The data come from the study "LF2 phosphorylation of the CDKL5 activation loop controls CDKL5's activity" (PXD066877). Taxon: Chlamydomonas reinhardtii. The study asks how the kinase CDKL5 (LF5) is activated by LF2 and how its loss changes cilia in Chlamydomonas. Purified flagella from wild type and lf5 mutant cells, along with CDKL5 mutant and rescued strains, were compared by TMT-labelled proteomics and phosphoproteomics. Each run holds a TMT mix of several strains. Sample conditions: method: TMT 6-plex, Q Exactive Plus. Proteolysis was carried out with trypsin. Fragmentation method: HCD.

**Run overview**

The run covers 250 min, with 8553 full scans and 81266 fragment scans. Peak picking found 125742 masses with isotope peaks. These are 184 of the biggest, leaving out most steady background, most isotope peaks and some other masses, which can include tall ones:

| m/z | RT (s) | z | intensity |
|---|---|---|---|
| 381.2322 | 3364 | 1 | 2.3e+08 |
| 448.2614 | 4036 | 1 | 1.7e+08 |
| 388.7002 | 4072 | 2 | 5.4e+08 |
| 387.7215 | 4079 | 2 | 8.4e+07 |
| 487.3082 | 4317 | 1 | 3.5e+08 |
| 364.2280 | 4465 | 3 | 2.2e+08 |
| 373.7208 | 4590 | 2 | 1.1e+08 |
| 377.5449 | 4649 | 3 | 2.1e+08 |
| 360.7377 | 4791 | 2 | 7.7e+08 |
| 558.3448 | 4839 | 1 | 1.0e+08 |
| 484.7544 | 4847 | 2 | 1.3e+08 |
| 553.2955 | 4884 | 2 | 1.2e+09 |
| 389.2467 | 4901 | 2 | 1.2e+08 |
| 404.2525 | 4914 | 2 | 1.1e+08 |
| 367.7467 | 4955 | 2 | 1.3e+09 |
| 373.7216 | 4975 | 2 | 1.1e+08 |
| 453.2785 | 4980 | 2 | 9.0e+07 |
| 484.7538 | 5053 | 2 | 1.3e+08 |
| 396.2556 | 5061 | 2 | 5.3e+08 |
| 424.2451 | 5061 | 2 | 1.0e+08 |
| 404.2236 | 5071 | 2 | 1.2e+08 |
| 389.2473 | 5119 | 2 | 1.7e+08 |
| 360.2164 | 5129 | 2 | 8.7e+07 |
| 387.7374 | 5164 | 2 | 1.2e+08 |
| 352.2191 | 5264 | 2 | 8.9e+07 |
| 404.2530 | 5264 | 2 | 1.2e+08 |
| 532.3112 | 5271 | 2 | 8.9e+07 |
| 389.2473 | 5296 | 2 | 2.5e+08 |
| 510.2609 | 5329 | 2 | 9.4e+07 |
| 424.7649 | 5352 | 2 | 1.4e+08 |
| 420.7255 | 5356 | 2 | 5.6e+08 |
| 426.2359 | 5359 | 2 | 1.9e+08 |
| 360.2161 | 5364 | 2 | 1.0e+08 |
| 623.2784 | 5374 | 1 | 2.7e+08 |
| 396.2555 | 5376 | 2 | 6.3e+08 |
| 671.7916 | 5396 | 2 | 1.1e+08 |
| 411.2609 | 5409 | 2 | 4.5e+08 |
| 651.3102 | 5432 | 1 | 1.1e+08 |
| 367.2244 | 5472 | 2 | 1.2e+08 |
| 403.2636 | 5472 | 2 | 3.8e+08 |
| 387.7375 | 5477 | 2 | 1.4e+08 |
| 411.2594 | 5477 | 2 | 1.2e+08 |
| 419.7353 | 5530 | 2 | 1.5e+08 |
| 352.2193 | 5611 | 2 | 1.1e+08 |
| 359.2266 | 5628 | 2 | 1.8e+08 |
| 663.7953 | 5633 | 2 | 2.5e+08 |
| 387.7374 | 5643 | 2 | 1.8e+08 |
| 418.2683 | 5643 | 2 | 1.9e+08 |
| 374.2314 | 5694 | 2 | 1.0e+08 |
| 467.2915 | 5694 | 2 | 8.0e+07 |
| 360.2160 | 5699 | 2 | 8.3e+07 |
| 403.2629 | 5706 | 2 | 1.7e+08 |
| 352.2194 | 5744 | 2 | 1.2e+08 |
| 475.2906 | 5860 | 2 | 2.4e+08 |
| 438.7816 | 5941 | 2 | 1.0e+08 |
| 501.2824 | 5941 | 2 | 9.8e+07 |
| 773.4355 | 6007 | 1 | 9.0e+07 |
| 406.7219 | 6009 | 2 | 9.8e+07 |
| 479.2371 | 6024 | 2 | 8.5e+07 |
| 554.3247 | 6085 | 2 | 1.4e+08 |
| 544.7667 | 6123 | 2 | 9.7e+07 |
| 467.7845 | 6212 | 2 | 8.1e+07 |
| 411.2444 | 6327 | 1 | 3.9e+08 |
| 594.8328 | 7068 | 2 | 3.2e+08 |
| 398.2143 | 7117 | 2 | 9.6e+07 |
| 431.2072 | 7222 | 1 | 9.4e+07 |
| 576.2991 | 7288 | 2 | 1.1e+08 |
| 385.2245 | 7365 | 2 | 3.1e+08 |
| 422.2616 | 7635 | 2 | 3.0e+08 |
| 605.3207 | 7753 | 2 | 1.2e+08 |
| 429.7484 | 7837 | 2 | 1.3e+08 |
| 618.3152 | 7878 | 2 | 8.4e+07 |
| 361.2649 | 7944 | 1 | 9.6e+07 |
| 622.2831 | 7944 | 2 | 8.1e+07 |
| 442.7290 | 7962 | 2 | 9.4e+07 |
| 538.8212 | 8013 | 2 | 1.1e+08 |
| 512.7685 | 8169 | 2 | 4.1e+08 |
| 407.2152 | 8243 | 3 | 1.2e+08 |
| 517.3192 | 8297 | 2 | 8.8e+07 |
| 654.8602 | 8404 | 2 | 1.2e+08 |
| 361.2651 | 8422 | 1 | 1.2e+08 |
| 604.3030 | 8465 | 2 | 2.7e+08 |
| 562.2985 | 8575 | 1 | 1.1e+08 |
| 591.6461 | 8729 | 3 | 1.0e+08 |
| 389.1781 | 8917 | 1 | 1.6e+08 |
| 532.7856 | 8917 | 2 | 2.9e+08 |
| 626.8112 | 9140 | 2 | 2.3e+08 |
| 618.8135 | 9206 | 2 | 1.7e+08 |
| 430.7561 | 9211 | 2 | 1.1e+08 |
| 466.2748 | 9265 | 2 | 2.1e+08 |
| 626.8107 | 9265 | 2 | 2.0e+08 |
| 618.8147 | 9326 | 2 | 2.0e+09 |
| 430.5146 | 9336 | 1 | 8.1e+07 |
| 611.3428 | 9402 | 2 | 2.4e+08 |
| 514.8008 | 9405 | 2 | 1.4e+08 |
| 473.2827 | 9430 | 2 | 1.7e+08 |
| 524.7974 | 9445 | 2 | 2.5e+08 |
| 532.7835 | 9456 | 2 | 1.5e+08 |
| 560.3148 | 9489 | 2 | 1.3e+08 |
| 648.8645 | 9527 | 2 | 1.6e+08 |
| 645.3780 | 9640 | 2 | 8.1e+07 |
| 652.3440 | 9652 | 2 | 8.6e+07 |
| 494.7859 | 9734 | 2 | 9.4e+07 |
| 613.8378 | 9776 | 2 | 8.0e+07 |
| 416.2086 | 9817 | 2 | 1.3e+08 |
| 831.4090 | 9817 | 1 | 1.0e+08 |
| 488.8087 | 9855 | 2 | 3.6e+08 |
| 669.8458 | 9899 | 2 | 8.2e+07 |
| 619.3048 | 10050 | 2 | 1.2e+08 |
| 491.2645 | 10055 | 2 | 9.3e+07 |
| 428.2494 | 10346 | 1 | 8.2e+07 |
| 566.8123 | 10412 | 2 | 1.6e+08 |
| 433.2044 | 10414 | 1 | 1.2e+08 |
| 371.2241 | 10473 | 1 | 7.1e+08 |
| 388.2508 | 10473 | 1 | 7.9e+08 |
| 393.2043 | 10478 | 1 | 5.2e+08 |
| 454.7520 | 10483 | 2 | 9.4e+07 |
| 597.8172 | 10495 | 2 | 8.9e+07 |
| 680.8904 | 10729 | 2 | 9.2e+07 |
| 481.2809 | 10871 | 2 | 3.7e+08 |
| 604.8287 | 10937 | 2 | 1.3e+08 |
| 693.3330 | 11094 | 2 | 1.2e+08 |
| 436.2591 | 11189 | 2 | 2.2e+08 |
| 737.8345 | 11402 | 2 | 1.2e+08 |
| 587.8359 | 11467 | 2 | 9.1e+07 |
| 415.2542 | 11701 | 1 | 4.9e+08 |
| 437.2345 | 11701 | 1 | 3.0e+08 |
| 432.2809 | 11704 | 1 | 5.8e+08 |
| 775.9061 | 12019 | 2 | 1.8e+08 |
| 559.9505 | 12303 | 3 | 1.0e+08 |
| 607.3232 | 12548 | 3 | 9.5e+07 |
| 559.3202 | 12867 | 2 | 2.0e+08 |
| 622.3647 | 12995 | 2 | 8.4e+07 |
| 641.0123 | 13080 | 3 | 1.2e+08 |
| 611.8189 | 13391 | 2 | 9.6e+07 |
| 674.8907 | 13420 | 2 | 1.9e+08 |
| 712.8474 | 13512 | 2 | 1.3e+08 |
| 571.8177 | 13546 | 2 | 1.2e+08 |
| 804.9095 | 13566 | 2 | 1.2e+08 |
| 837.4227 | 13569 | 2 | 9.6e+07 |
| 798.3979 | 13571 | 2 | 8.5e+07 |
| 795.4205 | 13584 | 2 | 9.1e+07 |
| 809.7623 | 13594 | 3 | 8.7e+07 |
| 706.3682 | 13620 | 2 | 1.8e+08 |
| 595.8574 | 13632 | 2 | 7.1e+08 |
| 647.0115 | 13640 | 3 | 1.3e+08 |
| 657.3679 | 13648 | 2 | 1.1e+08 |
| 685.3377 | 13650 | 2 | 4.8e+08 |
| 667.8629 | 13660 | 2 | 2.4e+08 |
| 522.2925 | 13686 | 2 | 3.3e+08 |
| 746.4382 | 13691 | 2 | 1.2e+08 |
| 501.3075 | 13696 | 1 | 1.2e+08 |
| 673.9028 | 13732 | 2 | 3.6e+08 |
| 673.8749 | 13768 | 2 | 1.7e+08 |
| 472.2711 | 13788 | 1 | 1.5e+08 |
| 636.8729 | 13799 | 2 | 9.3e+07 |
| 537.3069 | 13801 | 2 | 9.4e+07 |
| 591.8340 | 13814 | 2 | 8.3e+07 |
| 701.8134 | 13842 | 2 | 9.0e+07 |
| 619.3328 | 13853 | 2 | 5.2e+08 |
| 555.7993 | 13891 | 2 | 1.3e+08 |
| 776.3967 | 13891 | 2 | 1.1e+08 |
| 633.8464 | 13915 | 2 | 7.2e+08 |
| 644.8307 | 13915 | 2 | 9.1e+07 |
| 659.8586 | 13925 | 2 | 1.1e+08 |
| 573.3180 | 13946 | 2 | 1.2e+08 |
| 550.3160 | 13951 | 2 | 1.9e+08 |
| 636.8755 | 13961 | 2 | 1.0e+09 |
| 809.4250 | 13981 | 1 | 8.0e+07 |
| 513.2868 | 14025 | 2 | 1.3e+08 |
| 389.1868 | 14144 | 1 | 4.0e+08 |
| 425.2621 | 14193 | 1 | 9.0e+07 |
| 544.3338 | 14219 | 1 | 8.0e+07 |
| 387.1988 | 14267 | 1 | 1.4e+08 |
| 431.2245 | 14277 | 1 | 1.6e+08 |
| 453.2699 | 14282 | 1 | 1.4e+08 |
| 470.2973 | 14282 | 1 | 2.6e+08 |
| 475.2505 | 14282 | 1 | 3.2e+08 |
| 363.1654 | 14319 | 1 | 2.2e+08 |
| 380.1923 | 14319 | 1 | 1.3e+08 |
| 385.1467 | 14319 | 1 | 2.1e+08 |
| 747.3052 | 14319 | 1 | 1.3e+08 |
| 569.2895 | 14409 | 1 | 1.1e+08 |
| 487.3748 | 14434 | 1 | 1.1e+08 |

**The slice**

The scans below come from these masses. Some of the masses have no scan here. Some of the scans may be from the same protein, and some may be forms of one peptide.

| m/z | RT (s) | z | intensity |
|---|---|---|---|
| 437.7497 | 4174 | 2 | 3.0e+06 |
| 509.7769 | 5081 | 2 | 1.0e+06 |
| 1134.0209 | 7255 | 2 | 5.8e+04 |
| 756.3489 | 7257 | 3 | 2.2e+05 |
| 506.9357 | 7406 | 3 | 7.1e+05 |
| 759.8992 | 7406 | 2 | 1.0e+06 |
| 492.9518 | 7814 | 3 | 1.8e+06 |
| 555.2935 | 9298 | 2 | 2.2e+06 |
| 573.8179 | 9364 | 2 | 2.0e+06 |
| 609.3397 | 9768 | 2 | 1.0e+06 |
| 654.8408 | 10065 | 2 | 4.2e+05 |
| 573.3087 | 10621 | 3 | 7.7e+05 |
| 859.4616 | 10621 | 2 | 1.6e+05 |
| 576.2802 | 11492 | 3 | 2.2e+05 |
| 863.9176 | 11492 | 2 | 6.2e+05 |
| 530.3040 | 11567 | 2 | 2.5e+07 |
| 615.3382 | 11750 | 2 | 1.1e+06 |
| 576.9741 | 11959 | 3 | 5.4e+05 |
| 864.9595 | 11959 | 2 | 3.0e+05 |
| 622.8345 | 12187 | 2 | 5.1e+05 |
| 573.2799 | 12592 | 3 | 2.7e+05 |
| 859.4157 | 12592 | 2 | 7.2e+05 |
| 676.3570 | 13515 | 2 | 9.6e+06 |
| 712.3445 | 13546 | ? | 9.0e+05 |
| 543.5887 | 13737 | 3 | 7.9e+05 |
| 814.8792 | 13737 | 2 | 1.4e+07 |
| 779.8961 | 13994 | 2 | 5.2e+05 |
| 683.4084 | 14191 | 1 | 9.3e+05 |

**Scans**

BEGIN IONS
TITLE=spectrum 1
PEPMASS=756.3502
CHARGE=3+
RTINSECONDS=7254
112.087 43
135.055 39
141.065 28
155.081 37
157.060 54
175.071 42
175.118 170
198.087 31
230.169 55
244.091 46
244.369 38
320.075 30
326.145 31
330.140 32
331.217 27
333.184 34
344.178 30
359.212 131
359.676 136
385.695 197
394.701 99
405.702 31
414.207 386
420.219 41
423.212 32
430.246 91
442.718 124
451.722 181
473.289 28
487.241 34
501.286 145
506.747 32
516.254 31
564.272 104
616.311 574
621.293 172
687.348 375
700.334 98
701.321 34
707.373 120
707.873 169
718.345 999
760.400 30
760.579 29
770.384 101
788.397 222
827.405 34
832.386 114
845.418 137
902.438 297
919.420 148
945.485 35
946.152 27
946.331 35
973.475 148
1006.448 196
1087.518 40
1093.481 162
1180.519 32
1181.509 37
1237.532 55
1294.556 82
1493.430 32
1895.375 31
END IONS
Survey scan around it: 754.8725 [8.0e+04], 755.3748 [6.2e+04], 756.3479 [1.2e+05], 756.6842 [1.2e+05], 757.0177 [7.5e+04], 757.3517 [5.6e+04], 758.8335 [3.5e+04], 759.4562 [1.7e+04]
Peaks accounted for: 112.087 is R-NH3 immonium, 155.081 is int. PG, 157.060 is int. SS-H2O, 175.071 is int. SS, 175.118 is y1, 230.169 is intact tag, 326.145 is int. NPGG, 331.217 is a1, 333.184 is y3, 359.212 is b1, 359.676 is y8++, 420.219 is y4, 430.246 is b2, 473.289 is a3, 501.286 is b3, 564.272 is y6, 616.311 is b4, 621.293 is y7, 687.348 is b5, 700.334 is y8-H2O, 701.321 is y8-NH3, 718.345 is y8, 760.400 is a6, 770.384 is b6-H2O, 788.397 is b6, 827.405 is b7-H2O, 832.386 is y9, 845.418 is b7, 902.438 is b8, 919.420 is y10, 945.485 is a9, 973.475 is b9, 1006.448 is y11, 1087.518 is b11, 1093.481 is y12, 1180.519 is y13, 1237.532 is y14, 1294.556 is y15
Call: (tmt)-EAADATGGAGGSSSSNPGGSSSAR
Certainty: confident, 99%

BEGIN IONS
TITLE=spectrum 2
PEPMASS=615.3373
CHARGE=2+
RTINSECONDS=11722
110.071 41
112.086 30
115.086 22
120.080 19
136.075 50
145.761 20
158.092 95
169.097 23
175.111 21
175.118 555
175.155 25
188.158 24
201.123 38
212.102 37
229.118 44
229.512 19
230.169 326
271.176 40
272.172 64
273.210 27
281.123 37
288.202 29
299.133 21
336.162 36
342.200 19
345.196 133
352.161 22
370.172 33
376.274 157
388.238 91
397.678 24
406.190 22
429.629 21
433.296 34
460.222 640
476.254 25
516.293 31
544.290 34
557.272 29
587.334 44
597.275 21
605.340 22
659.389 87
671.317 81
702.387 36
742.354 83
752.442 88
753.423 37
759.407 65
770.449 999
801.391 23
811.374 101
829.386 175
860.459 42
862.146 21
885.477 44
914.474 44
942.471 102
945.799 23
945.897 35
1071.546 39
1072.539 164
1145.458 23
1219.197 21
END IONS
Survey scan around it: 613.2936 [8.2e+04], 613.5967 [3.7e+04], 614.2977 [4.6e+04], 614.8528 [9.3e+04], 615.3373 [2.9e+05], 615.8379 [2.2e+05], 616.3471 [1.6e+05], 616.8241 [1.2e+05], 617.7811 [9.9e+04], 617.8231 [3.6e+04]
Peaks accounted for: 112.086 is R-NH3 immonium, 158.092 is y1-NH3, 175.118 is y1, 201.123 is int. SL, 212.102 is int. PN, 230.169 is intact tag, 271.176 is y2-NH3, 288.202 is y2, 345.196 is b1, 370.172 is int. PNAS, 460.222 is b2, 557.272 is b3, 671.317 is b4, 742.354 is b5, 752.442 is y7-H2O, 753.423 is y7-NH3, 770.449 is y7, 801.391 is a6, 811.374 is b6-H2O, 829.386 is b6, 885.477 is y8, 914.474 is a7, 942.471 is b7
Call: (tmt)-DDPNASLLR
Certainty: confident, 99%

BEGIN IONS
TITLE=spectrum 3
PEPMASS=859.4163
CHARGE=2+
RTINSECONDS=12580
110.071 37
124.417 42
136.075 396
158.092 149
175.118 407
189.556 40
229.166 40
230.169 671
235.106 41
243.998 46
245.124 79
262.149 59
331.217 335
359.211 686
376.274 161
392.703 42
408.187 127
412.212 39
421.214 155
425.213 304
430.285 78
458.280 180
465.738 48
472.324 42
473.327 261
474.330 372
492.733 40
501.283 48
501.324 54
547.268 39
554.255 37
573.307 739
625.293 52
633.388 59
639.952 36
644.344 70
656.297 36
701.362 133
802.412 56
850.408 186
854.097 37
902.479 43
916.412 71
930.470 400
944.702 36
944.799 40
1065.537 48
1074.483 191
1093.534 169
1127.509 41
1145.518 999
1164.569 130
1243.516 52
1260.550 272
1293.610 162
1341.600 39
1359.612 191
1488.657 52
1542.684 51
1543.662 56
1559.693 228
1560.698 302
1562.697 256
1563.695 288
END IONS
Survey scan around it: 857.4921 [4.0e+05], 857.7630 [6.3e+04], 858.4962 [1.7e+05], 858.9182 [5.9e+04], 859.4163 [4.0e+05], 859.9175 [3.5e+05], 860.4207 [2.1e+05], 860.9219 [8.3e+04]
Peaks accounted for: 136.075 is Y immonium, 158.092 is y1-NH3, 175.118 is y1, 230.169 is intact tag, 235.106 is int. AY, 245.124 is y2-NH3, 262.149 is y2, 331.217 is a1, 359.211 is b1, 408.187 is y3-NH3, 425.213 is y3, 430.285 is a2, 458.280 is b2, 554.255 is y4, 573.307 is b3, 625.293 is y5, 644.344 is b4, 701.362 is b5, 802.412 is b6, 850.408 is precursor-H2O++, 902.479 is a8, 916.412 is y8, 930.470 is b8, 1065.537 is a9, 1074.483 is y10, 1093.534 is b9, 1127.509 is y11-H2O, 1145.518 is y11, 1164.569 is b10, 1243.516 is y12-NH3, 1260.550 is y12, 1293.610 is b11, 1341.600 is y13-H2O, 1359.612 is y13
Call: (tmt)-EVDAGTGAYAEYSR
Certainty: confident, 99%

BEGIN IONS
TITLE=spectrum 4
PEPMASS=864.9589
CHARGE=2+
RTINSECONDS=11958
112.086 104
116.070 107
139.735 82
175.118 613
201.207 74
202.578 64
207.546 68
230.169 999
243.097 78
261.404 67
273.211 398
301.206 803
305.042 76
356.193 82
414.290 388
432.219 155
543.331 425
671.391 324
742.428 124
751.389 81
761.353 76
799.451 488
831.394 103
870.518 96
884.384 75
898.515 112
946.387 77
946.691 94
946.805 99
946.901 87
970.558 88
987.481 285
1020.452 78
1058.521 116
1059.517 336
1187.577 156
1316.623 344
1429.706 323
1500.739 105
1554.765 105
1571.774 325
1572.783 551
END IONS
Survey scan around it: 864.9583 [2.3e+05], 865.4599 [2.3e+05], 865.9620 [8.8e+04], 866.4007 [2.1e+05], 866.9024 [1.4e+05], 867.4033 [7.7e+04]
Peaks accounted for: 112.086 is R-NH3 immonium, 175.118 is y1, 230.169 is intact tag, 273.211 is a1, 301.206 is b1, 356.193 is int. QAGV, 414.290 is b2, 432.219 is y3, 543.331 is b3, 671.391 is b4, 742.428 is b5, 799.451 is b6, 831.394 is y8, 870.518 is a7, 898.515 is b7, 987.481 is y10, 1058.521 is y11
Call: (tmt)-ALEQAGVAAGAEQER
Certainty: confident, 99%

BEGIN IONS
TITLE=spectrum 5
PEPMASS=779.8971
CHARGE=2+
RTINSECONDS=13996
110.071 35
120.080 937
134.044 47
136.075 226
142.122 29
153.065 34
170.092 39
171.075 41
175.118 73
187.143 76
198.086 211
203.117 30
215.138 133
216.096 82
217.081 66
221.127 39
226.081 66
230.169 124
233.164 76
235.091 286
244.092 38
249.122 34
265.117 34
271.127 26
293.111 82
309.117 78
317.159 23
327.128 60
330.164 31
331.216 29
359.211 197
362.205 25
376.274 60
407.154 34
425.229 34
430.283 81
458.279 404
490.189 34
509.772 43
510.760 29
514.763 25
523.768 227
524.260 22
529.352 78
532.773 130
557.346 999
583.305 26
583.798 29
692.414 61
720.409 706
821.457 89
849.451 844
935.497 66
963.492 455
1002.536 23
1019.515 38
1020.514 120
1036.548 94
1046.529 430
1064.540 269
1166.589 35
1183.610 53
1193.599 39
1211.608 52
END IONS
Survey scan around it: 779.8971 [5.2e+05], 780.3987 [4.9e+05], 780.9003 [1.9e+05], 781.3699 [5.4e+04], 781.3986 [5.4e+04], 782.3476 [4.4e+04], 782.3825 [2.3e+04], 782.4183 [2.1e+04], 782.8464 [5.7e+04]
Peaks accounted for: 120.080 is F immonium, 134.044 is y1, 136.075 is Y immonium, 187.143 is int. IT-CO, 198.086 is int. NT-H2O, 215.138 is int. IT, 216.096 is int. NT, 217.081 is y2-H2O, 221.127 is int. TF-CO, 226.081 is int. EN-H2O, 230.169 is intact tag, 235.091 is y2, 244.092 is int. EN, 249.122 is int. TF, 265.117 is int. YE-CO, 293.111 is int. YE, 330.164 is y3-H2O, 331.216 is a1, 359.211 is b1, 362.205 is int. VVY, 407.154 is int. YEN, 430.283 is a2, 458.279 is b2, 529.352 is a3, 557.346 is b3, 692.414 is a4, 720.409 is b4, 821.457 is a5, 849.451 is b5, 935.497 is a6, 963.492 is b6, 1036.548 is a7, 1046.529 is b7-H2O, 1064.540 is b7, 1183.610 is a8, 1193.599 is b8-H2O, 1211.608 is b8
Call: (tmt)-EVVYENTFITD
Certainty: confident, 99%

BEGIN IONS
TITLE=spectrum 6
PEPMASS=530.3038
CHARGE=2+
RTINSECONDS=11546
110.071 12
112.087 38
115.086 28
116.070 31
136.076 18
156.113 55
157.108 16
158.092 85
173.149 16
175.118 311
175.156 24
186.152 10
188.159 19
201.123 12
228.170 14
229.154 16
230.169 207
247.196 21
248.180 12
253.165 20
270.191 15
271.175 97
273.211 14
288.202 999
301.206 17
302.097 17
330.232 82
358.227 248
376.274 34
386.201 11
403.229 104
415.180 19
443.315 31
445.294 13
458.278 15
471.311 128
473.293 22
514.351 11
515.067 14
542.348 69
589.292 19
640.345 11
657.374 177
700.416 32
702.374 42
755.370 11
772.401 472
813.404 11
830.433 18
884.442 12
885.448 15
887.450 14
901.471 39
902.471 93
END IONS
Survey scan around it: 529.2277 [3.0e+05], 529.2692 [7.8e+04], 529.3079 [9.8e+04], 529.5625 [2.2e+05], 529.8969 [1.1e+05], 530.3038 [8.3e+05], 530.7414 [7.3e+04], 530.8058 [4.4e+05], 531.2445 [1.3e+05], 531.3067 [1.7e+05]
Peaks accounted for: 112.087 is R-NH3 immonium, 157.108 is y1-H2O, 158.092 is y1-NH3, 175.118 is y1, 230.169 is intact tag, 270.191 is y2-H2O, 271.175 is y2-NH3, 288.202 is y2, 302.097 is int. ADD, 330.232 is a1, 358.227 is b1, 386.201 is y3-NH3, 403.229 is y3, 415.180 is int. LADD, 443.315 is a2, 471.311 is b2, 514.351 is a3, 542.348 is b3, 589.292 is y5, 640.345 is b4-NH3, 657.374 is b4, 702.374 is y6, 755.370 is b5-NH3, 772.401 is b5
Call: (tmt)-QLADDLR
Certainty: confident, 98%

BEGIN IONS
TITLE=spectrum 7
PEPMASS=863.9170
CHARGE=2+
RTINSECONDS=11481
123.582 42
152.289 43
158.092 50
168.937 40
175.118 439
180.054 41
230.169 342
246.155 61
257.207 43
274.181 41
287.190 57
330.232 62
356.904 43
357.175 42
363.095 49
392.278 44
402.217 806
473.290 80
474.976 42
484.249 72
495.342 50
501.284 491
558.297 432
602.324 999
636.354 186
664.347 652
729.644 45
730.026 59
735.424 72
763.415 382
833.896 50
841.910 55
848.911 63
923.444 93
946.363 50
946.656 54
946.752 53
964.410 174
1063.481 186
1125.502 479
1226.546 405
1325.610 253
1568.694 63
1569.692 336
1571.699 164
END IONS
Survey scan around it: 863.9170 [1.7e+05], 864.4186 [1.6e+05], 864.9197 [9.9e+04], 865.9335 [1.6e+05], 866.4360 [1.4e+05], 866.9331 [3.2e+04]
Peaks accounted for: 158.092 is y1-NH3, 175.118 is y1, 230.169 is intact tag, 246.155 is y2, 287.190 is b1, 357.175 is int. TPSA, 363.095 is int. C(cam)SD, 402.217 is b2, 473.290 is a3, 484.249 is y5-NH3, 501.284 is b3, 602.324 is y6, 636.354 is a4, 664.347 is b4, 735.424 is a5, 763.415 is b5, 923.444 is b6, 964.410 is y9, 1063.481 is y10, 1125.502 is b8, 1226.546 is b9, 1325.610 is y12
Call: (tmt)-GDVYVC(cam)SDTPSAAR
Certainty: confident, 99%

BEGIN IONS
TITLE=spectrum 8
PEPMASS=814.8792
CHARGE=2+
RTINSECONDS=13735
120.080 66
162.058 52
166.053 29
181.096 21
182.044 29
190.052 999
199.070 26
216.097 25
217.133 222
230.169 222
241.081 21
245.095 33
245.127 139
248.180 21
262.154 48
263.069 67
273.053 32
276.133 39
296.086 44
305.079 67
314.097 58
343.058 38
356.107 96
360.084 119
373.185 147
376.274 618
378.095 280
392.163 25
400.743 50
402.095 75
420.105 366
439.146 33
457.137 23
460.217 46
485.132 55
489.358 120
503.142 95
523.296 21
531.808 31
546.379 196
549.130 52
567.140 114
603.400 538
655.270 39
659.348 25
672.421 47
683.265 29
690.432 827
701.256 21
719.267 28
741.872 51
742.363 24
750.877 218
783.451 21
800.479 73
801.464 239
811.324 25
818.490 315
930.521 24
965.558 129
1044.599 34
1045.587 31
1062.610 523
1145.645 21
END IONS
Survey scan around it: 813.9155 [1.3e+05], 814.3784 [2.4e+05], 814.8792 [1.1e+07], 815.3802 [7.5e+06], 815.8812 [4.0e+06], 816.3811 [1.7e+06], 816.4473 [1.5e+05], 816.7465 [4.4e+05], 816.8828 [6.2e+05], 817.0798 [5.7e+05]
Peaks accounted for: 120.080 is F immonium, 162.058 is a1, 190.052 is b1, 216.097 is int. QS, 217.133 is int. PF-CO, 230.169 is intact tag, 241.081 is b2-CH4SO, 245.095 is int. M(ox)P, 245.127 is int. PF, 263.069 is int. DM(ox), 276.133 is int. FQ, 305.079 is b2, 356.107 is b3-CH4SO, 373.185 is int. PFQ, 376.274 is y1, 378.095 is int. DDM(ox), 392.163 is int. M(ox)PF, 400.743 is y6-H2O++, 402.095 is b3-H2O, 420.105 is b3, 460.217 is int. PFQS, 489.358 is y2, 503.142 is b4-CH4SO, 523.296 is y8-NH3++, 531.808 is y8++, 546.379 is y3, 549.130 is b4-H2O, 567.140 is b4, 603.400 is y4, 672.421 is y5-H2O, 690.432 is y5, 800.479 is y6-H2O, 801.464 is y6-NH3, 818.490 is y6, 965.558 is y7, 1044.599 is y8-H2O, 1045.587 is y8-NH3, 1062.610 is y8, 1145.645 is y9-CH4SO
Call: (ac)-M(ox)DDM(ox)PFQSGGIK(tmt)
Certainty: confident, 99%

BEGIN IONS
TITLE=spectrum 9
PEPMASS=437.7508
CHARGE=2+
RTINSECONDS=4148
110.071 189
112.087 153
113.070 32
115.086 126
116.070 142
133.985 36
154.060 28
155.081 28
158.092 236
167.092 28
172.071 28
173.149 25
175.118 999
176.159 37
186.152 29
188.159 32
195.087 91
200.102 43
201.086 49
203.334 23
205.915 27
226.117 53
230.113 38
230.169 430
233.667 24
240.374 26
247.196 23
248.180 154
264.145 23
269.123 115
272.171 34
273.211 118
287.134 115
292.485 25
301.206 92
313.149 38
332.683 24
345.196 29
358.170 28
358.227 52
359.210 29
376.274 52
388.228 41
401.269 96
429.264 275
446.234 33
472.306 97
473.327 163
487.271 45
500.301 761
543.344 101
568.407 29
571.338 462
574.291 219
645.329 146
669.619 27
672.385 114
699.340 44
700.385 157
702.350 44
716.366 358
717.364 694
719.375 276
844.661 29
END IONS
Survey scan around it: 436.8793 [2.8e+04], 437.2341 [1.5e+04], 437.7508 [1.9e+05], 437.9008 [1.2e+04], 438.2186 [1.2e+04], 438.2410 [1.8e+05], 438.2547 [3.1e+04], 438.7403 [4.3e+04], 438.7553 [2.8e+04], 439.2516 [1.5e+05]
Peaks accounted for: 112.087 is R-NH3 immonium, 158.092 is y1-NH3, 175.118 is y1, 200.102 is int. GAA, 201.086 is int. AE, 230.169 is intact tag, 273.211 is a1, 287.134 is y2-NH3, 301.206 is b1, 358.170 is y3-NH3, 358.227 is b2, 401.269 is a3, 429.264 is b3, 446.234 is y4, 472.306 is a4, 500.301 is b4, 543.344 is a5, 571.338 is b5, 574.291 is y6, 672.385 is a6, 700.385 is b6
Call: (tmt)-AGAAAER
Certainty: leaning, 65%

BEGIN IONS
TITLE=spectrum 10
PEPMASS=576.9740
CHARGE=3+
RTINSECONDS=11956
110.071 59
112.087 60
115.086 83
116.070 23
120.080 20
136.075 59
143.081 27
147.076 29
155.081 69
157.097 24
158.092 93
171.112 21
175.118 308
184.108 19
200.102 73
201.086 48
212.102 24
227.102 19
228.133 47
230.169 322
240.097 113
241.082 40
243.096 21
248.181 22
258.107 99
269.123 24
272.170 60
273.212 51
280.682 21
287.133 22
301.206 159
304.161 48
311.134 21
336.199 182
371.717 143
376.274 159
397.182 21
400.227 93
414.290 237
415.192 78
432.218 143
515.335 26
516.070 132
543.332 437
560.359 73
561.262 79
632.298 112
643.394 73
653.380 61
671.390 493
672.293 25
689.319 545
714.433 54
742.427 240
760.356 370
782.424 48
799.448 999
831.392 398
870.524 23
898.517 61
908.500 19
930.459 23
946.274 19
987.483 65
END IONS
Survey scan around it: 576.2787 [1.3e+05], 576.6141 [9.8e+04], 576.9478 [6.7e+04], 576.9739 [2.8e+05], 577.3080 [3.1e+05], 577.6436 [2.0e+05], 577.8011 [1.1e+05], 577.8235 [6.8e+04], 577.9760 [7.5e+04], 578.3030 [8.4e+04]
The same neutral mass as scan 4, in a different charge state and at about the same time. Shared peaks include scan 4's b4, b5, b6, b7, y1, y3, y8 and y10.
Peaks accounted for: 112.087 is R-NH3 immonium, 115.086 is int. AA-CO, 143.081 is int. AA, 157.097 is int. GV, 158.092 is y1-NH3, 171.112 is int. VA, 175.118 is y1, 200.102 is int. QA, 201.086 is int. AE, 228.133 is int. AGV, 230.169 is intact tag, 240.097 is int. EQ-H2O, 258.107 is int. EQ, 273.212 is a1, 287.133 is y2-NH3, 301.206 is b1, 304.161 is y2, 414.290 is b2, 415.192 is y3-NH3, 432.218 is y3, 515.335 is a3, 543.332 is b3, 561.262 is y4, 632.298 is y5, 643.394 is a4, 653.380 is b4-H2O, 671.390 is b4, 672.293 is y6-NH3, 689.319 is y6, 714.433 is a5, 742.427 is b5, 760.356 is y7, 782.424 is b6-NH3, 799.448 is b6, 831.392 is y8, 870.524 is a7, 898.517 is b7, 930.459 is y9, 987.483 is y10
Call: (tmt)-ALEQAGVAAGAEQER
Certainty: confident, 99%

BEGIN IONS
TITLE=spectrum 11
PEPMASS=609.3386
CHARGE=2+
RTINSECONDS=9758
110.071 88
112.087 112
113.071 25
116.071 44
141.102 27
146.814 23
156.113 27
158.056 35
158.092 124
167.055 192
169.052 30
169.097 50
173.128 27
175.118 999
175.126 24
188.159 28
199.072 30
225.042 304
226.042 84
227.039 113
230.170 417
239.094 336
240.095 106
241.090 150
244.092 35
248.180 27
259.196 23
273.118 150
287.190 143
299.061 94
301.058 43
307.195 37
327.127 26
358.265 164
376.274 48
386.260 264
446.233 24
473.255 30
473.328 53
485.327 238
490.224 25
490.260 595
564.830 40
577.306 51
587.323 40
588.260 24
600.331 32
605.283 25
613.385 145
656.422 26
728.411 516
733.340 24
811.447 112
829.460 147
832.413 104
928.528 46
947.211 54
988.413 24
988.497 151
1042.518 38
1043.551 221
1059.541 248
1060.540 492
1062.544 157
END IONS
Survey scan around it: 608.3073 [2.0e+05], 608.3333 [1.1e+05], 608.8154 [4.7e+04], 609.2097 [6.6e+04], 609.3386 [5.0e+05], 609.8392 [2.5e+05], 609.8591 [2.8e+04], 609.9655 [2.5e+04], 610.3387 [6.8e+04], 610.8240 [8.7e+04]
Peaks accounted for: 112.087 is R-NH3 immonium, 158.092 is y1-NH3, 175.118 is y1, 230.170 is intact tag, 244.092 is int. QD, 259.196 is a1, 273.118 is y2-NH3, 287.190 is b1, 358.265 is a2, 386.260 is b2, 485.327 is b3, 490.260 is y4, 588.260 is y5-NH3, 600.331 is precursor-H2O++, 605.283 is y5, 613.385 is b4, 728.411 is b5, 733.340 is y6, 811.447 is b6-H2O, 829.460 is b6, 832.413 is y7, 928.528 is b7, 1043.551 is b8
Call: (tmt)-GVVQDTVDR
Certainty: confident, 99%

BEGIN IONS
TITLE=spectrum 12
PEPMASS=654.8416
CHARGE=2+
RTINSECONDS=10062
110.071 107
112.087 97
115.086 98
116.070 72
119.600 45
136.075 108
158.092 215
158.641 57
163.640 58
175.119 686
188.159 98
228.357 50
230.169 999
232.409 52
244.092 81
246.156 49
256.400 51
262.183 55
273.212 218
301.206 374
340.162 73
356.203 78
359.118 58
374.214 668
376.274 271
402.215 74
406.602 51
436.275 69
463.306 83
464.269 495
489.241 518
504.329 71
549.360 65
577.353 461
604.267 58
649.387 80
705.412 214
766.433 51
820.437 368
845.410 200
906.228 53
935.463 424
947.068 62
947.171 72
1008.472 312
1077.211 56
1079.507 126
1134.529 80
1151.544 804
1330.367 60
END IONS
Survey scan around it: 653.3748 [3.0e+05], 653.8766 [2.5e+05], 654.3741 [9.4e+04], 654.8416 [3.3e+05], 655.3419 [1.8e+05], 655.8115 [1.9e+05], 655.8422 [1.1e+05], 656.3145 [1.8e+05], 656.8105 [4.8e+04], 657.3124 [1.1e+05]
Peaks accounted for: 112.087 is R-NH3 immonium, 136.075 is Y immonium, 158.092 is y1-NH3, 175.119 is y1, 230.169 is intact tag, 244.092 is int. QD, 246.156 is y2, 273.212 is a1, 301.206 is b1, 356.203 is y3-H2O, 359.118 is int. QDD, 374.214 is y3, 436.275 is a2, 464.269 is b2, 489.241 is y4, 549.360 is a3, 577.353 is b3, 604.267 is y5, 705.412 is b4, 820.437 is b5, 845.410 is y7, 935.463 is b6, 1008.472 is y8
Call: (tmt)-AYLQDDQAR
Certainty: confident, 99%

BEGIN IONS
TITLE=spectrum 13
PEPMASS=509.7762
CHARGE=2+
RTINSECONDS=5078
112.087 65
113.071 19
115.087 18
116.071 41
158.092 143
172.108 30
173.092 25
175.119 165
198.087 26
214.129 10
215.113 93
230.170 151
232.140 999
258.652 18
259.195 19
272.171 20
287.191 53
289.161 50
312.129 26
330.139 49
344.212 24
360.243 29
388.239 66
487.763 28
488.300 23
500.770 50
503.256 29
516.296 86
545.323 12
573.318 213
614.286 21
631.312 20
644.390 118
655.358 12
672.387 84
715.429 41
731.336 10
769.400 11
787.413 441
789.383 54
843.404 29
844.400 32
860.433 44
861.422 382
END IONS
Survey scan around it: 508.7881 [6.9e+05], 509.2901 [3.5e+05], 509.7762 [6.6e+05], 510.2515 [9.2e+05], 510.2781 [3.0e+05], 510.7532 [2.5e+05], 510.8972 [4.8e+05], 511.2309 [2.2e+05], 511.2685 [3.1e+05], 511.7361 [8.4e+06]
Peaks accounted for: 112.087 is R-NH3 immonium, 158.092 is y1-NH3, 175.119 is y1, 214.129 is y2-H2O, 215.113 is y2-NH3, 230.170 is intact tag, 232.140 is y2, 259.195 is a1, 287.191 is b1, 330.139 is y3-NH3, 360.243 is a2, 388.239 is b2, 488.300 is a3, 500.770 is precursor-H2O++, 503.256 is y5, 516.296 is b3, 545.323 is a4, 573.318 is b4, 614.286 is y6-NH3, 631.312 is y6, 644.390 is a5, 655.358 is b5-NH3, 672.387 is b5, 769.400 is b6-H2O, 787.413 is b6
Call: (tmt)-GTQGVDGR
Certainty: confident, 99%

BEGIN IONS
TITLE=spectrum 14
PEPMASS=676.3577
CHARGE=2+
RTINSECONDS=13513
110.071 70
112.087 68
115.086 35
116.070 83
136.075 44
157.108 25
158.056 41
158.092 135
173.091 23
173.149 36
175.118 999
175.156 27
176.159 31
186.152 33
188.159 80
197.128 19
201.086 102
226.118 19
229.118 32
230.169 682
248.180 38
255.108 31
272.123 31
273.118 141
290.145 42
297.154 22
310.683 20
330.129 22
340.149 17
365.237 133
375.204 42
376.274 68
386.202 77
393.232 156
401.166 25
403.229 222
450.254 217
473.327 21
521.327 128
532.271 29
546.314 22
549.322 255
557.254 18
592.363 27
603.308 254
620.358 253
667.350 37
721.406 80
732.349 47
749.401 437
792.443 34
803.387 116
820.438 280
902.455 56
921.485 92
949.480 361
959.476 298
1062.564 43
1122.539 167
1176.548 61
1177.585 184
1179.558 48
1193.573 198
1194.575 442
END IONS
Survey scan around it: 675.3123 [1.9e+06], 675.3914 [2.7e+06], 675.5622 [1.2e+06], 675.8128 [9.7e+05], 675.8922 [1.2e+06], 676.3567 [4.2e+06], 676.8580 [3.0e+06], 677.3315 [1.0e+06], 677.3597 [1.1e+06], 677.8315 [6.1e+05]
Peaks accounted for: 112.087 is R-NH3 immonium, 136.075 is Y immonium, 157.108 is y1-H2O, 158.092 is y1-NH3, 173.091 is int. AE-CO, 175.118 is y1, 201.086 is int. AE, 229.118 is int. LD, 230.169 is intact tag, 272.123 is int. AEA, 273.118 is y2-NH3, 290.145 is y2, 330.129 is int. EAE, 365.237 is a1, 386.202 is y3-NH3, 393.232 is b1, 401.166 is int. AEAE, 403.229 is y3, 450.254 is b2, 521.327 is a3, 532.271 is y4, 549.322 is b3, 592.363 is a4, 603.308 is y5, 620.358 is b4, 667.350 is precursor-H2O++, 721.406 is a5, 732.349 is y6, 749.401 is b5, 792.443 is a6, 803.387 is y7, 820.438 is b6, 902.455 is y8, 921.485 is a7, 949.480 is b7, 959.476 is y9, 1062.564 is b8, 1177.585 is b9
Call: (tmt)-YGVAEAELDR
Certainty: confident, 99%

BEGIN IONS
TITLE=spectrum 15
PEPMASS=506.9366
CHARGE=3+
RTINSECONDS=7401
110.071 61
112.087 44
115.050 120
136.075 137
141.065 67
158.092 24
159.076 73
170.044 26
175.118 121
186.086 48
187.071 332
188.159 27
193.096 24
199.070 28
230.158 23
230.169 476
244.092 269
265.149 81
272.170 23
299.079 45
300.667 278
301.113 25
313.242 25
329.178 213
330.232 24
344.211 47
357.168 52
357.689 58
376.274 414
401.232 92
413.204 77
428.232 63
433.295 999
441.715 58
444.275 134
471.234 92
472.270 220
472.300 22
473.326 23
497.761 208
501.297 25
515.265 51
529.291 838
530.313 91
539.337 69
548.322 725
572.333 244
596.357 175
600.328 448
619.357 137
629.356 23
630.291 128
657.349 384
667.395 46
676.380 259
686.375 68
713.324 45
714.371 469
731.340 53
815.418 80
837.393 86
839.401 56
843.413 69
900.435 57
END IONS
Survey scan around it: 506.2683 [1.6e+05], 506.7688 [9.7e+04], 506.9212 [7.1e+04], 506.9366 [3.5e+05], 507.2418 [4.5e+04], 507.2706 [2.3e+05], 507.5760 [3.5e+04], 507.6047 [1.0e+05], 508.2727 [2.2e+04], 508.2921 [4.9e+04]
Peaks accounted for: 115.050 is int. GG, 159.076 is int. GE-CO, 186.086 is int. GGA, 187.071 is int. GE, 230.169 is intact tag, 244.092 is int. GGE, 301.113 is int. GGEG, 344.211 is b2, 376.274 is y1, 401.232 is b3, 433.295 is y2, 444.275 is a4, 472.270 is b4, 501.297 is a5, 515.265 is y10-H2O++, 529.291 is b5, 530.313 is y3-H2O, 548.322 is y3, 572.333 is a6, 600.328 is b6, 619.357 is y4, 629.356 is a7, 657.349 is b7, 676.380 is y5, 686.375 is a8, 714.371 is b8, 815.418 is a9, 843.413 is b9, 900.435 is b10
Call: (tmt)-GGGAGAGGEGADGK(tmt)
Certainty: confident, 99%

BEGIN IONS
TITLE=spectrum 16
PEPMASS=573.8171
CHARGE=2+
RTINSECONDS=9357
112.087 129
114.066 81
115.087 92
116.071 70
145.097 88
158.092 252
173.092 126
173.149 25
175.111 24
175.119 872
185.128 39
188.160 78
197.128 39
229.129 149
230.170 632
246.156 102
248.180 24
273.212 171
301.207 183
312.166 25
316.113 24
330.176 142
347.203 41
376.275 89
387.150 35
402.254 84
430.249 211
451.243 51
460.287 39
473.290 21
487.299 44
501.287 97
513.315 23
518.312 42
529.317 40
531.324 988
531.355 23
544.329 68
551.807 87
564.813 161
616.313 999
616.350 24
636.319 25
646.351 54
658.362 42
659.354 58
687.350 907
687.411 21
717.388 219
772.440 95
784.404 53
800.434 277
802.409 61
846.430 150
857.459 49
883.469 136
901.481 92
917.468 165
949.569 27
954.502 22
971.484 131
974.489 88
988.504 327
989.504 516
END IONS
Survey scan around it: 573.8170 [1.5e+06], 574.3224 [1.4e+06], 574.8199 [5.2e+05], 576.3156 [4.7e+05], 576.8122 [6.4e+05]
Peaks accounted for: 112.087 is R-NH3 immonium, 145.097 is int. TA-CO, 158.092 is y1-NH3, 173.092 is int. TA, 175.119 is y1, 185.128 is int. AI, 229.129 is y2-NH3, 230.170 is intact tag, 246.156 is y2, 273.212 is a1, 301.207 is b1, 316.113 is int. EAD, 330.176 is y3-NH3, 347.203 is y3, 387.150 is int. EADA, 402.254 is a2, 430.249 is b2, 460.287 is y4, 473.290 is a3, 501.287 is b3, 513.315 is y5-H2O, 531.324 is y5, 564.813 is precursor-H2O++, 616.313 is b4, 646.351 is y6, 659.354 is a5, 687.350 is b5, 717.388 is y7, 772.440 is a6, 800.434 is b6, 846.430 is y8, 883.469 is b7-H2O, 901.481 is b7, 954.502 is b8-H2O
Call: (tmt)-AEADAITAR
Certainty: confident, 99%

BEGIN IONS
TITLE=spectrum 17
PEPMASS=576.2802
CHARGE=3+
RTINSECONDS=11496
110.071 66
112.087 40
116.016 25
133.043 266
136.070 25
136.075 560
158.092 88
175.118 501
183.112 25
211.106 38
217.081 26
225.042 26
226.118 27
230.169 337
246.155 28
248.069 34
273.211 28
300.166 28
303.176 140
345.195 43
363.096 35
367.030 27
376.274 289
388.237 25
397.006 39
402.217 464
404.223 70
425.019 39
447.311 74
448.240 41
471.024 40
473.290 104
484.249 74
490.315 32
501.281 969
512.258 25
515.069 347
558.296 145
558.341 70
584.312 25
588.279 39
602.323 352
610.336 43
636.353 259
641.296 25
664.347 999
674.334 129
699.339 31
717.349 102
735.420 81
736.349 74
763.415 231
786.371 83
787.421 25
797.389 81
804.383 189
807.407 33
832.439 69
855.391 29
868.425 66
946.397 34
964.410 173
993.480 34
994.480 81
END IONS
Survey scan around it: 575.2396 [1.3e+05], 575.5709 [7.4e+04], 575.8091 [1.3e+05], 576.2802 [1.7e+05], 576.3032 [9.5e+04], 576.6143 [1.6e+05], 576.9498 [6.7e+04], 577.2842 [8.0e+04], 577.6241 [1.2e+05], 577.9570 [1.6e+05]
Same neutral mass as scan 7, in a different charge state and at about the same time. Recurring here: that scan's b2, b3, b4, b5, y1, y2, y6 and y9.
Peaks accounted for: 112.087 is R-NH3 immonium, 133.043 is C(cam) immonium, 136.075 is Y immonium, 158.092 is y1-NH3, 175.118 is y1, 217.081 is int. DT, 230.169 is intact tag, 246.155 is y2, 248.069 is int. C(cam)S, 300.166 is y3-NH3, 363.096 is int. C(cam)SD, 402.217 is b2, 404.223 is y4, 473.290 is a3, 484.249 is y5-NH3, 501.281 is b3, 584.312 is y6-H2O, 602.323 is y6, 636.353 is a4, 664.347 is b4, 699.339 is y7-H2O, 717.349 is y7, 735.420 is a5, 763.415 is b5, 786.371 is y8-H2O, 804.383 is y8, 946.397 is y9-H2O, 964.410 is y9
Call: (tmt)-GDVYVC(cam)SDTPSAAR
Certainty: confident, 99%

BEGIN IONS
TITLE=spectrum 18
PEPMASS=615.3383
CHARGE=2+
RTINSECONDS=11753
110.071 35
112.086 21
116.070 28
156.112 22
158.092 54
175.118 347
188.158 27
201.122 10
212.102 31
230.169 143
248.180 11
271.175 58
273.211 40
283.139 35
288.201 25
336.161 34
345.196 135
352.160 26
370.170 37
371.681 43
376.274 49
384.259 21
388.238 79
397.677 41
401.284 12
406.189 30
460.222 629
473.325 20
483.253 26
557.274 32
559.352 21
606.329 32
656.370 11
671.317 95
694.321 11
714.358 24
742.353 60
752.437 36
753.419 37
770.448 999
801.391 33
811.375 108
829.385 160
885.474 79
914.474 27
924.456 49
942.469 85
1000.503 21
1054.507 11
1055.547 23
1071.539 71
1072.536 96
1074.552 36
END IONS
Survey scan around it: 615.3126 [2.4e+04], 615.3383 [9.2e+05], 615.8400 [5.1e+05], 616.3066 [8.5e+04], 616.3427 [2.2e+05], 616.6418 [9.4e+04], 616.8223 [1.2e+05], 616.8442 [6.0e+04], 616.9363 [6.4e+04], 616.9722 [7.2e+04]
The same precursor as scan 2. The peaks in common include that scan's b4, b5, b6, b7, y1, y2, y7 and y8.
Peaks accounted for: 112.086 is R-NH3 immonium, 158.092 is y1-NH3, 175.118 is y1, 201.122 is int. SL, 212.102 is int. PN, 230.169 is intact tag, 271.175 is y2-NH3, 283.139 is int. PNA, 288.201 is y2, 345.196 is b1, 370.170 is int. PNAS, 384.259 is y3-NH3, 401.284 is y3, 460.222 is b2, 483.253 is int. PNASL, 557.274 is b3, 559.352 is y5, 606.329 is precursor-H2O++, 656.370 is y6-NH3, 671.317 is b4, 714.358 is a5, 742.353 is b5, 752.437 is y7-H2O, 753.419 is y7-NH3, 770.448 is y7, 801.391 is a6, 811.375 is b6-H2O, 829.385 is b6, 885.474 is y8, 914.474 is a7, 924.456 is b7-H2O, 942.469 is b7, 1055.547 is b8
Call: (tmt)-DDPNASLLR
Certainty: confident, 99%

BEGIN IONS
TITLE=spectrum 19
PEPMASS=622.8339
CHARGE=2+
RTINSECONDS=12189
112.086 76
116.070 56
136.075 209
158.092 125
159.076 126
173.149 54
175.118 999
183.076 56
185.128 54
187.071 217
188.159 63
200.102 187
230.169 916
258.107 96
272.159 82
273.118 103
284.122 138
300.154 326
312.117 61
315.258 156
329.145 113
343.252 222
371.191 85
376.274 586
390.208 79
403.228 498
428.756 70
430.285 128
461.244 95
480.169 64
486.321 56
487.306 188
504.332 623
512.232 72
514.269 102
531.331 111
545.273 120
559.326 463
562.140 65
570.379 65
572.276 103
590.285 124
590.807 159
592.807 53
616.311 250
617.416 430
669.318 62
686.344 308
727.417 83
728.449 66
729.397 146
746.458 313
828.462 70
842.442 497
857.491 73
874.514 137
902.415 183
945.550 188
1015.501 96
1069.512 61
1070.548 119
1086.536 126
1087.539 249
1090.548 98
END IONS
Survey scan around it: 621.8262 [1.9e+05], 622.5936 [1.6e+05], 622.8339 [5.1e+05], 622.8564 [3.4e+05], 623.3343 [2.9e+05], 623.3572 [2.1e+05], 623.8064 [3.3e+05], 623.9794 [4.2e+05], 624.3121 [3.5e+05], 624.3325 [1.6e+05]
Peaks accounted for: 112.086 is R-NH3 immonium, 158.092 is y1-NH3, 175.118 is y1, 230.169 is intact tag, 273.118 is y2-NH3, 284.122 is int. PAD, 300.154 is int. ADL, 315.258 is a1, 343.252 is b1, 403.228 is y3, 430.285 is b2, 512.232 is int. PADLD, 531.331 is a3, 559.326 is b3, 669.318 is y6-NH3, 686.344 is y6, 727.417 is b5, 842.442 is b6, 902.415 is y8, 1070.548 is b8
Call: (tmt)-ISEPADLDR
Certainty: fairly confident, 90%

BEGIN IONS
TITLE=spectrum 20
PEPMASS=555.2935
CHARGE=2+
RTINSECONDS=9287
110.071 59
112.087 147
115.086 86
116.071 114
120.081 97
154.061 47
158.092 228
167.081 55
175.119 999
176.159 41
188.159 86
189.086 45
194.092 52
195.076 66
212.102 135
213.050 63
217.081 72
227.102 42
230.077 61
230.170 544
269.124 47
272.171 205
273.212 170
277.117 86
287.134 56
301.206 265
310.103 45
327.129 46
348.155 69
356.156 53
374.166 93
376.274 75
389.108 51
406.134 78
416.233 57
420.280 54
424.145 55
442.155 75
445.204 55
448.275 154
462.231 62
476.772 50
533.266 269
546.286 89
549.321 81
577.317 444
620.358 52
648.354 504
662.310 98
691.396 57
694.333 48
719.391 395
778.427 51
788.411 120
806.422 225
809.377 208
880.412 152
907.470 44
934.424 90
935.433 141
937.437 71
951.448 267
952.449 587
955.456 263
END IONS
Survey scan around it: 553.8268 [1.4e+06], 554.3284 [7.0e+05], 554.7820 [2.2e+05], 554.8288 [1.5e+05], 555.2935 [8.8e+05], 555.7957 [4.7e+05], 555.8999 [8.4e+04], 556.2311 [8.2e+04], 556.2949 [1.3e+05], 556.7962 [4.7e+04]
Peaks accounted for: 112.087 is R-NH3 immonium, 120.081 is F immonium, 158.092 is y1-NH3, 175.119 is y1, 189.086 is int. SE-CO, 217.081 is int. SE, 230.170 is intact tag, 273.212 is a1, 277.117 is int. FE, 287.134 is y2-NH3, 301.206 is b1, 348.155 is int. FEA, 374.166 is y3-NH3, 420.280 is a2, 445.204 is y4-NH3, 448.275 is b2, 462.231 is y4, 533.266 is y5, 546.286 is precursor-H2O++, 549.321 is a3, 577.317 is b3, 620.358 is a4, 648.354 is b4, 662.310 is y6, 691.396 is a5, 719.391 is b5, 778.427 is a6, 788.411 is b6-H2O, 806.422 is b6, 809.377 is y7
Call: (tmt)-AFEAASER
Certainty: confident, 99%

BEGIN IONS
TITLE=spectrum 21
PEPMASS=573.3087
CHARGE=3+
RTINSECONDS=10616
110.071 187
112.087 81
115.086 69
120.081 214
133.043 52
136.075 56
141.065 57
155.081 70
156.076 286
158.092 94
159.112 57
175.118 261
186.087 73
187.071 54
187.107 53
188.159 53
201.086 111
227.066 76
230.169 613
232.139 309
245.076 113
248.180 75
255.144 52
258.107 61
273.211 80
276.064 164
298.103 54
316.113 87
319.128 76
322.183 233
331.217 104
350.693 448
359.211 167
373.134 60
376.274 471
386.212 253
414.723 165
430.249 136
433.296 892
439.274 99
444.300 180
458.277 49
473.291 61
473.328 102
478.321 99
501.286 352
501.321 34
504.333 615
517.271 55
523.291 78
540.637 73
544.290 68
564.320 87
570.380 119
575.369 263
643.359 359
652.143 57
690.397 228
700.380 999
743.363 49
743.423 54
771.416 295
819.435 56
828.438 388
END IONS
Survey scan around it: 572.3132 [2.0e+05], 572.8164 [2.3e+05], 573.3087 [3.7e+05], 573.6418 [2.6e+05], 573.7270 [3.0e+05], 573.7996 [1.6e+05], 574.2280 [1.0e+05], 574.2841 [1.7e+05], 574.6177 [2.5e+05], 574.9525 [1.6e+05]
Peaks accounted for: 186.087 is int. GAG, 187.071 is int. DA, 201.086 is int. AE, 227.066 is int. ED-H2O, 230.169 is intact tag, 245.076 is int. ED, 258.107 is int. GAE, 298.103 is int. AED-H2O, 316.113 is int. AED, 331.217 is a1, 359.211 is b1, 373.134 is int. GAED, 376.274 is y1, 430.249 is b2, 433.296 is y2, 473.291 is a3, 501.286 is b3, 504.333 is y3, 575.369 is y4, 643.359 is b5, 690.397 is y5, 700.380 is b6, 743.423 is a7, 771.416 is b7, 819.435 is y6, 828.438 is b8
Call: (tmt)-EAAAAGAGAEDAAGK(tmt)
Certainty: confident, 99%

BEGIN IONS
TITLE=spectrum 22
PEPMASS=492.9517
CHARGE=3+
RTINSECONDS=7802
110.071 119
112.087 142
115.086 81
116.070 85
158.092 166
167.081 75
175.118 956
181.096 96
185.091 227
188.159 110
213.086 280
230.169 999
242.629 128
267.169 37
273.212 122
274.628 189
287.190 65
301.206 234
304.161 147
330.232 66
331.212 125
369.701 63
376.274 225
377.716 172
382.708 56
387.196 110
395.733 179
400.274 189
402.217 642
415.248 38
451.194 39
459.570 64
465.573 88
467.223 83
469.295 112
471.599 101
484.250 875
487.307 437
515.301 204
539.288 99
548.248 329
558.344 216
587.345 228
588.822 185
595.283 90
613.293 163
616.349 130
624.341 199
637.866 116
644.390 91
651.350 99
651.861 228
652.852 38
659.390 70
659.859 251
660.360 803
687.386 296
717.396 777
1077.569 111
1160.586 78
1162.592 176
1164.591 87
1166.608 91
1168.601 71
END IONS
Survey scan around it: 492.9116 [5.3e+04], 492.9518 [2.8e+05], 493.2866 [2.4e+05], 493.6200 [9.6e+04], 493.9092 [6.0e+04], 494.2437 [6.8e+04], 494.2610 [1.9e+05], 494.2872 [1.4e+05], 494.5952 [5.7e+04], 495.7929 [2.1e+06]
Peaks accounted for: 112.087 is R-NH3 immonium, 158.092 is y1-NH3, 175.118 is y1, 230.169 is intact tag, 273.212 is a1, 301.206 is b1, 304.161 is y2, 331.212 is y3++, 395.733 is y4++, 400.274 is b2, 469.295 is b3-H2O, 487.307 is b3, 539.288 is y7++, 558.344 is b4, 587.345 is b7++, 588.822 is y8++, 616.349 is int. EEK(tmt), 644.390 is y3-NH3, 651.861 is b8++, 659.390 is a5, 687.386 is b5, 1077.569 is y7
Call: (tmt)-AVSAEEK(tmt)ER
Certainty: confident, 99%

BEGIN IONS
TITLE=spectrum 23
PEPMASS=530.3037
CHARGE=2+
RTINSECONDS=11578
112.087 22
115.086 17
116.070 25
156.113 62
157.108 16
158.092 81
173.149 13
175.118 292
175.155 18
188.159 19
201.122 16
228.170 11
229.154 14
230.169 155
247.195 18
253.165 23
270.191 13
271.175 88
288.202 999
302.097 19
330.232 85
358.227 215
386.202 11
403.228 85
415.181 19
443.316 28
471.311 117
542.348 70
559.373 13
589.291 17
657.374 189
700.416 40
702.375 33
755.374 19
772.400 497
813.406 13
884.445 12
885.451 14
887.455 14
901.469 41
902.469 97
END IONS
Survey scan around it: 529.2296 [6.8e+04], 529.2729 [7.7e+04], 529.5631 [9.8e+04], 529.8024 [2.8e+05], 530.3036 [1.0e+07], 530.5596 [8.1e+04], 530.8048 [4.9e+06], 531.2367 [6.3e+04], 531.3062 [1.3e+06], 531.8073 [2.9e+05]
Same precursor as scan 6. Recurring here: that scan's b3, b4, b5, y1, y2, y3, y5 and y6.
Peaks accounted for: 112.087 is R-NH3 immonium, 157.108 is y1-H2O, 158.092 is y1-NH3, 175.118 is y1, 230.169 is intact tag, 270.191 is y2-H2O, 271.175 is y2-NH3, 288.202 is y2, 302.097 is int. ADD, 330.232 is a1, 358.227 is b1, 386.202 is y3-NH3, 403.228 is y3, 415.181 is int. LADD, 443.316 is a2, 471.311 is b2, 542.348 is b3, 589.291 is y5, 657.374 is b4, 702.375 is y6, 755.374 is b5-NH3, 772.400 is b5
Call: (tmt)-QLADDLR
Certainty: confident, 99%

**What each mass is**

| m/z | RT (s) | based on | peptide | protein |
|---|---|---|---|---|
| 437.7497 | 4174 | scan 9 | (tmt)-AGAAAER (uncertain) | type I protein arginine methyltransferase (A0A2K3E4A6), if the peptide is right |
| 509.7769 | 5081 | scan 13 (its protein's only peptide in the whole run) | (tmt)-GTQGVDGR | PsbP C-terminal domain-containing protein (A8IXV0) (rests on one peptide) |
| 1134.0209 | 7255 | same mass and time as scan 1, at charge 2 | (tmt)-EAADATGGAGGSSSSNPGGSSSAR | type I protein arginine methyltransferase (A0A2K3E4A6) |
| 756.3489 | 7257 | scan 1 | (tmt)-EAADATGGAGGSSSSNPGGSSSAR | type I protein arginine methyltransferase (A0A2K3E4A6) |
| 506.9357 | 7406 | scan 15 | (tmt)-GGGAGAGGEGADGK(tmt) | EF-hand domain-containing protein (A0A2K3E7D7) |
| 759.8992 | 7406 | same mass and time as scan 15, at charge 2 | (tmt)-GGGAGAGGEGADGK(tmt) | EF-hand domain-containing protein (A0A2K3E7D7) |
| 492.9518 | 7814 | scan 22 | (tmt)-AVSAEEK(tmt)ER | FAP234 |
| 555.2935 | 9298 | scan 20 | (tmt)-AFEAASER | FAP234 |
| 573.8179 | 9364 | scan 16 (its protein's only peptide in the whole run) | (tmt)-AEADAITAR | Uncharacterized protein (A0A2K3DJ61) (rests on one peptide) |
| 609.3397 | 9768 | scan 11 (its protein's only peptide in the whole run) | (tmt)-GVVQDTVDR | Uncharacterized protein (A0A2K3CUU1) (rests on one peptide) |
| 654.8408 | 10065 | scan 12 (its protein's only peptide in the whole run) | (tmt)-AYLQDDQAR | FAS1 domain-containing protein (A0A2K3CW58) (rests on one peptide) |
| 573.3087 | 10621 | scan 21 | (tmt)-EAAAAGAGAEDAAGK(tmt) | type I protein arginine methyltransferase (A0A2K3E4A6) |
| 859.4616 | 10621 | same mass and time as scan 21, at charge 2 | (tmt)-EAAAAGAGAEDAAGK(tmt) | type I protein arginine methyltransferase (A0A2K3E4A6) |
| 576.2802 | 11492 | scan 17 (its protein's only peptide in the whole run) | (tmt)-GDVYVC(cam)SDTPSAAR | histone deacetylase (A0A2K3D7S0) (rests on one peptide) |
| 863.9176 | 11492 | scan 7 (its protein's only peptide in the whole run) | (tmt)-GDVYVC(cam)SDTPSAAR | histone deacetylase (A0A2K3D7S0) (rests on one peptide) |
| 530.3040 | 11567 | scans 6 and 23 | (tmt)-QLADDLR | Mr19,000 outer arm dynein light chain (O04355) |
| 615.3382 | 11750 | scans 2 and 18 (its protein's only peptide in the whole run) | (tmt)-DDPNASLLR | Ribokinase (A0A2K3D9E8) (rests on one peptide) |
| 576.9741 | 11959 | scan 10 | (tmt)-ALEQAGVAAGAEQER | type I protein arginine methyltransferase (A0A2K3E4A6) |
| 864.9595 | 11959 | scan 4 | (tmt)-ALEQAGVAAGAEQER | type I protein arginine methyltransferase (A0A2K3E4A6) |
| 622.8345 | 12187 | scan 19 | (tmt)-ISEPADLDR | FAP234 |
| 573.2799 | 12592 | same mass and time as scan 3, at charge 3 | (tmt)-EVDAGTGAYAEYSR | EF-hand domain-containing protein (A0A2K3E7D7) |
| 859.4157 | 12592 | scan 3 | (tmt)-EVDAGTGAYAEYSR | EF-hand domain-containing protein (A0A2K3E7D7) |
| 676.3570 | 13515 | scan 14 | (tmt)-YGVAEAELDR | FAP234 |
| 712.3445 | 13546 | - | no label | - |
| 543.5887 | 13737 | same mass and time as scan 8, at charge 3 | (ac)-M(ox)DDM(ox)PFQSGGIK(tmt) | Mr19,000 outer arm dynein light chain (O04355) |
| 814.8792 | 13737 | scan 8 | (ac)-M(ox)DDM(ox)PFQSGGIK(tmt) | Mr19,000 outer arm dynein light chain (O04355) |
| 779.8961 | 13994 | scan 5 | (tmt)-EVVYENTFITD | Mr19,000 outer arm dynein light chain (O04355) |
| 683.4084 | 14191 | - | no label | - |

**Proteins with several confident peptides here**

- Scans 1, 4, 10 and 21: 3 peptides of type I protein arginine methyltransferase (CHLRE_02g141626v5, A0A2K3E4A6). These scans cover residues 686-724 and 771-785 of its 1298 residues. Scan 9 may belong here too.
- Scans 3 and 15: 2 peptides of EF-hand domain-containing protein (CHLRE_01g040850v5, A0A2K3E7D7). These scans cover residues 1266-1279 and 1551-1564 of its 2022 residues.
- Scans 5, 6, 8 and 23: 3 peptides of Mr19,000 outer arm dynein light chain (CHLRE_12g527750v5, O04355). These scans cover residues 1-23 and 66-72 of its 136 residues.
- Scans 14, 19, 20 and 22: 4 peptides of Flagella associated protein 234 (FAP234, U3U3P6). These scans cover residues 350-367, 907-915 and 1403-1411 of its 1707 residues.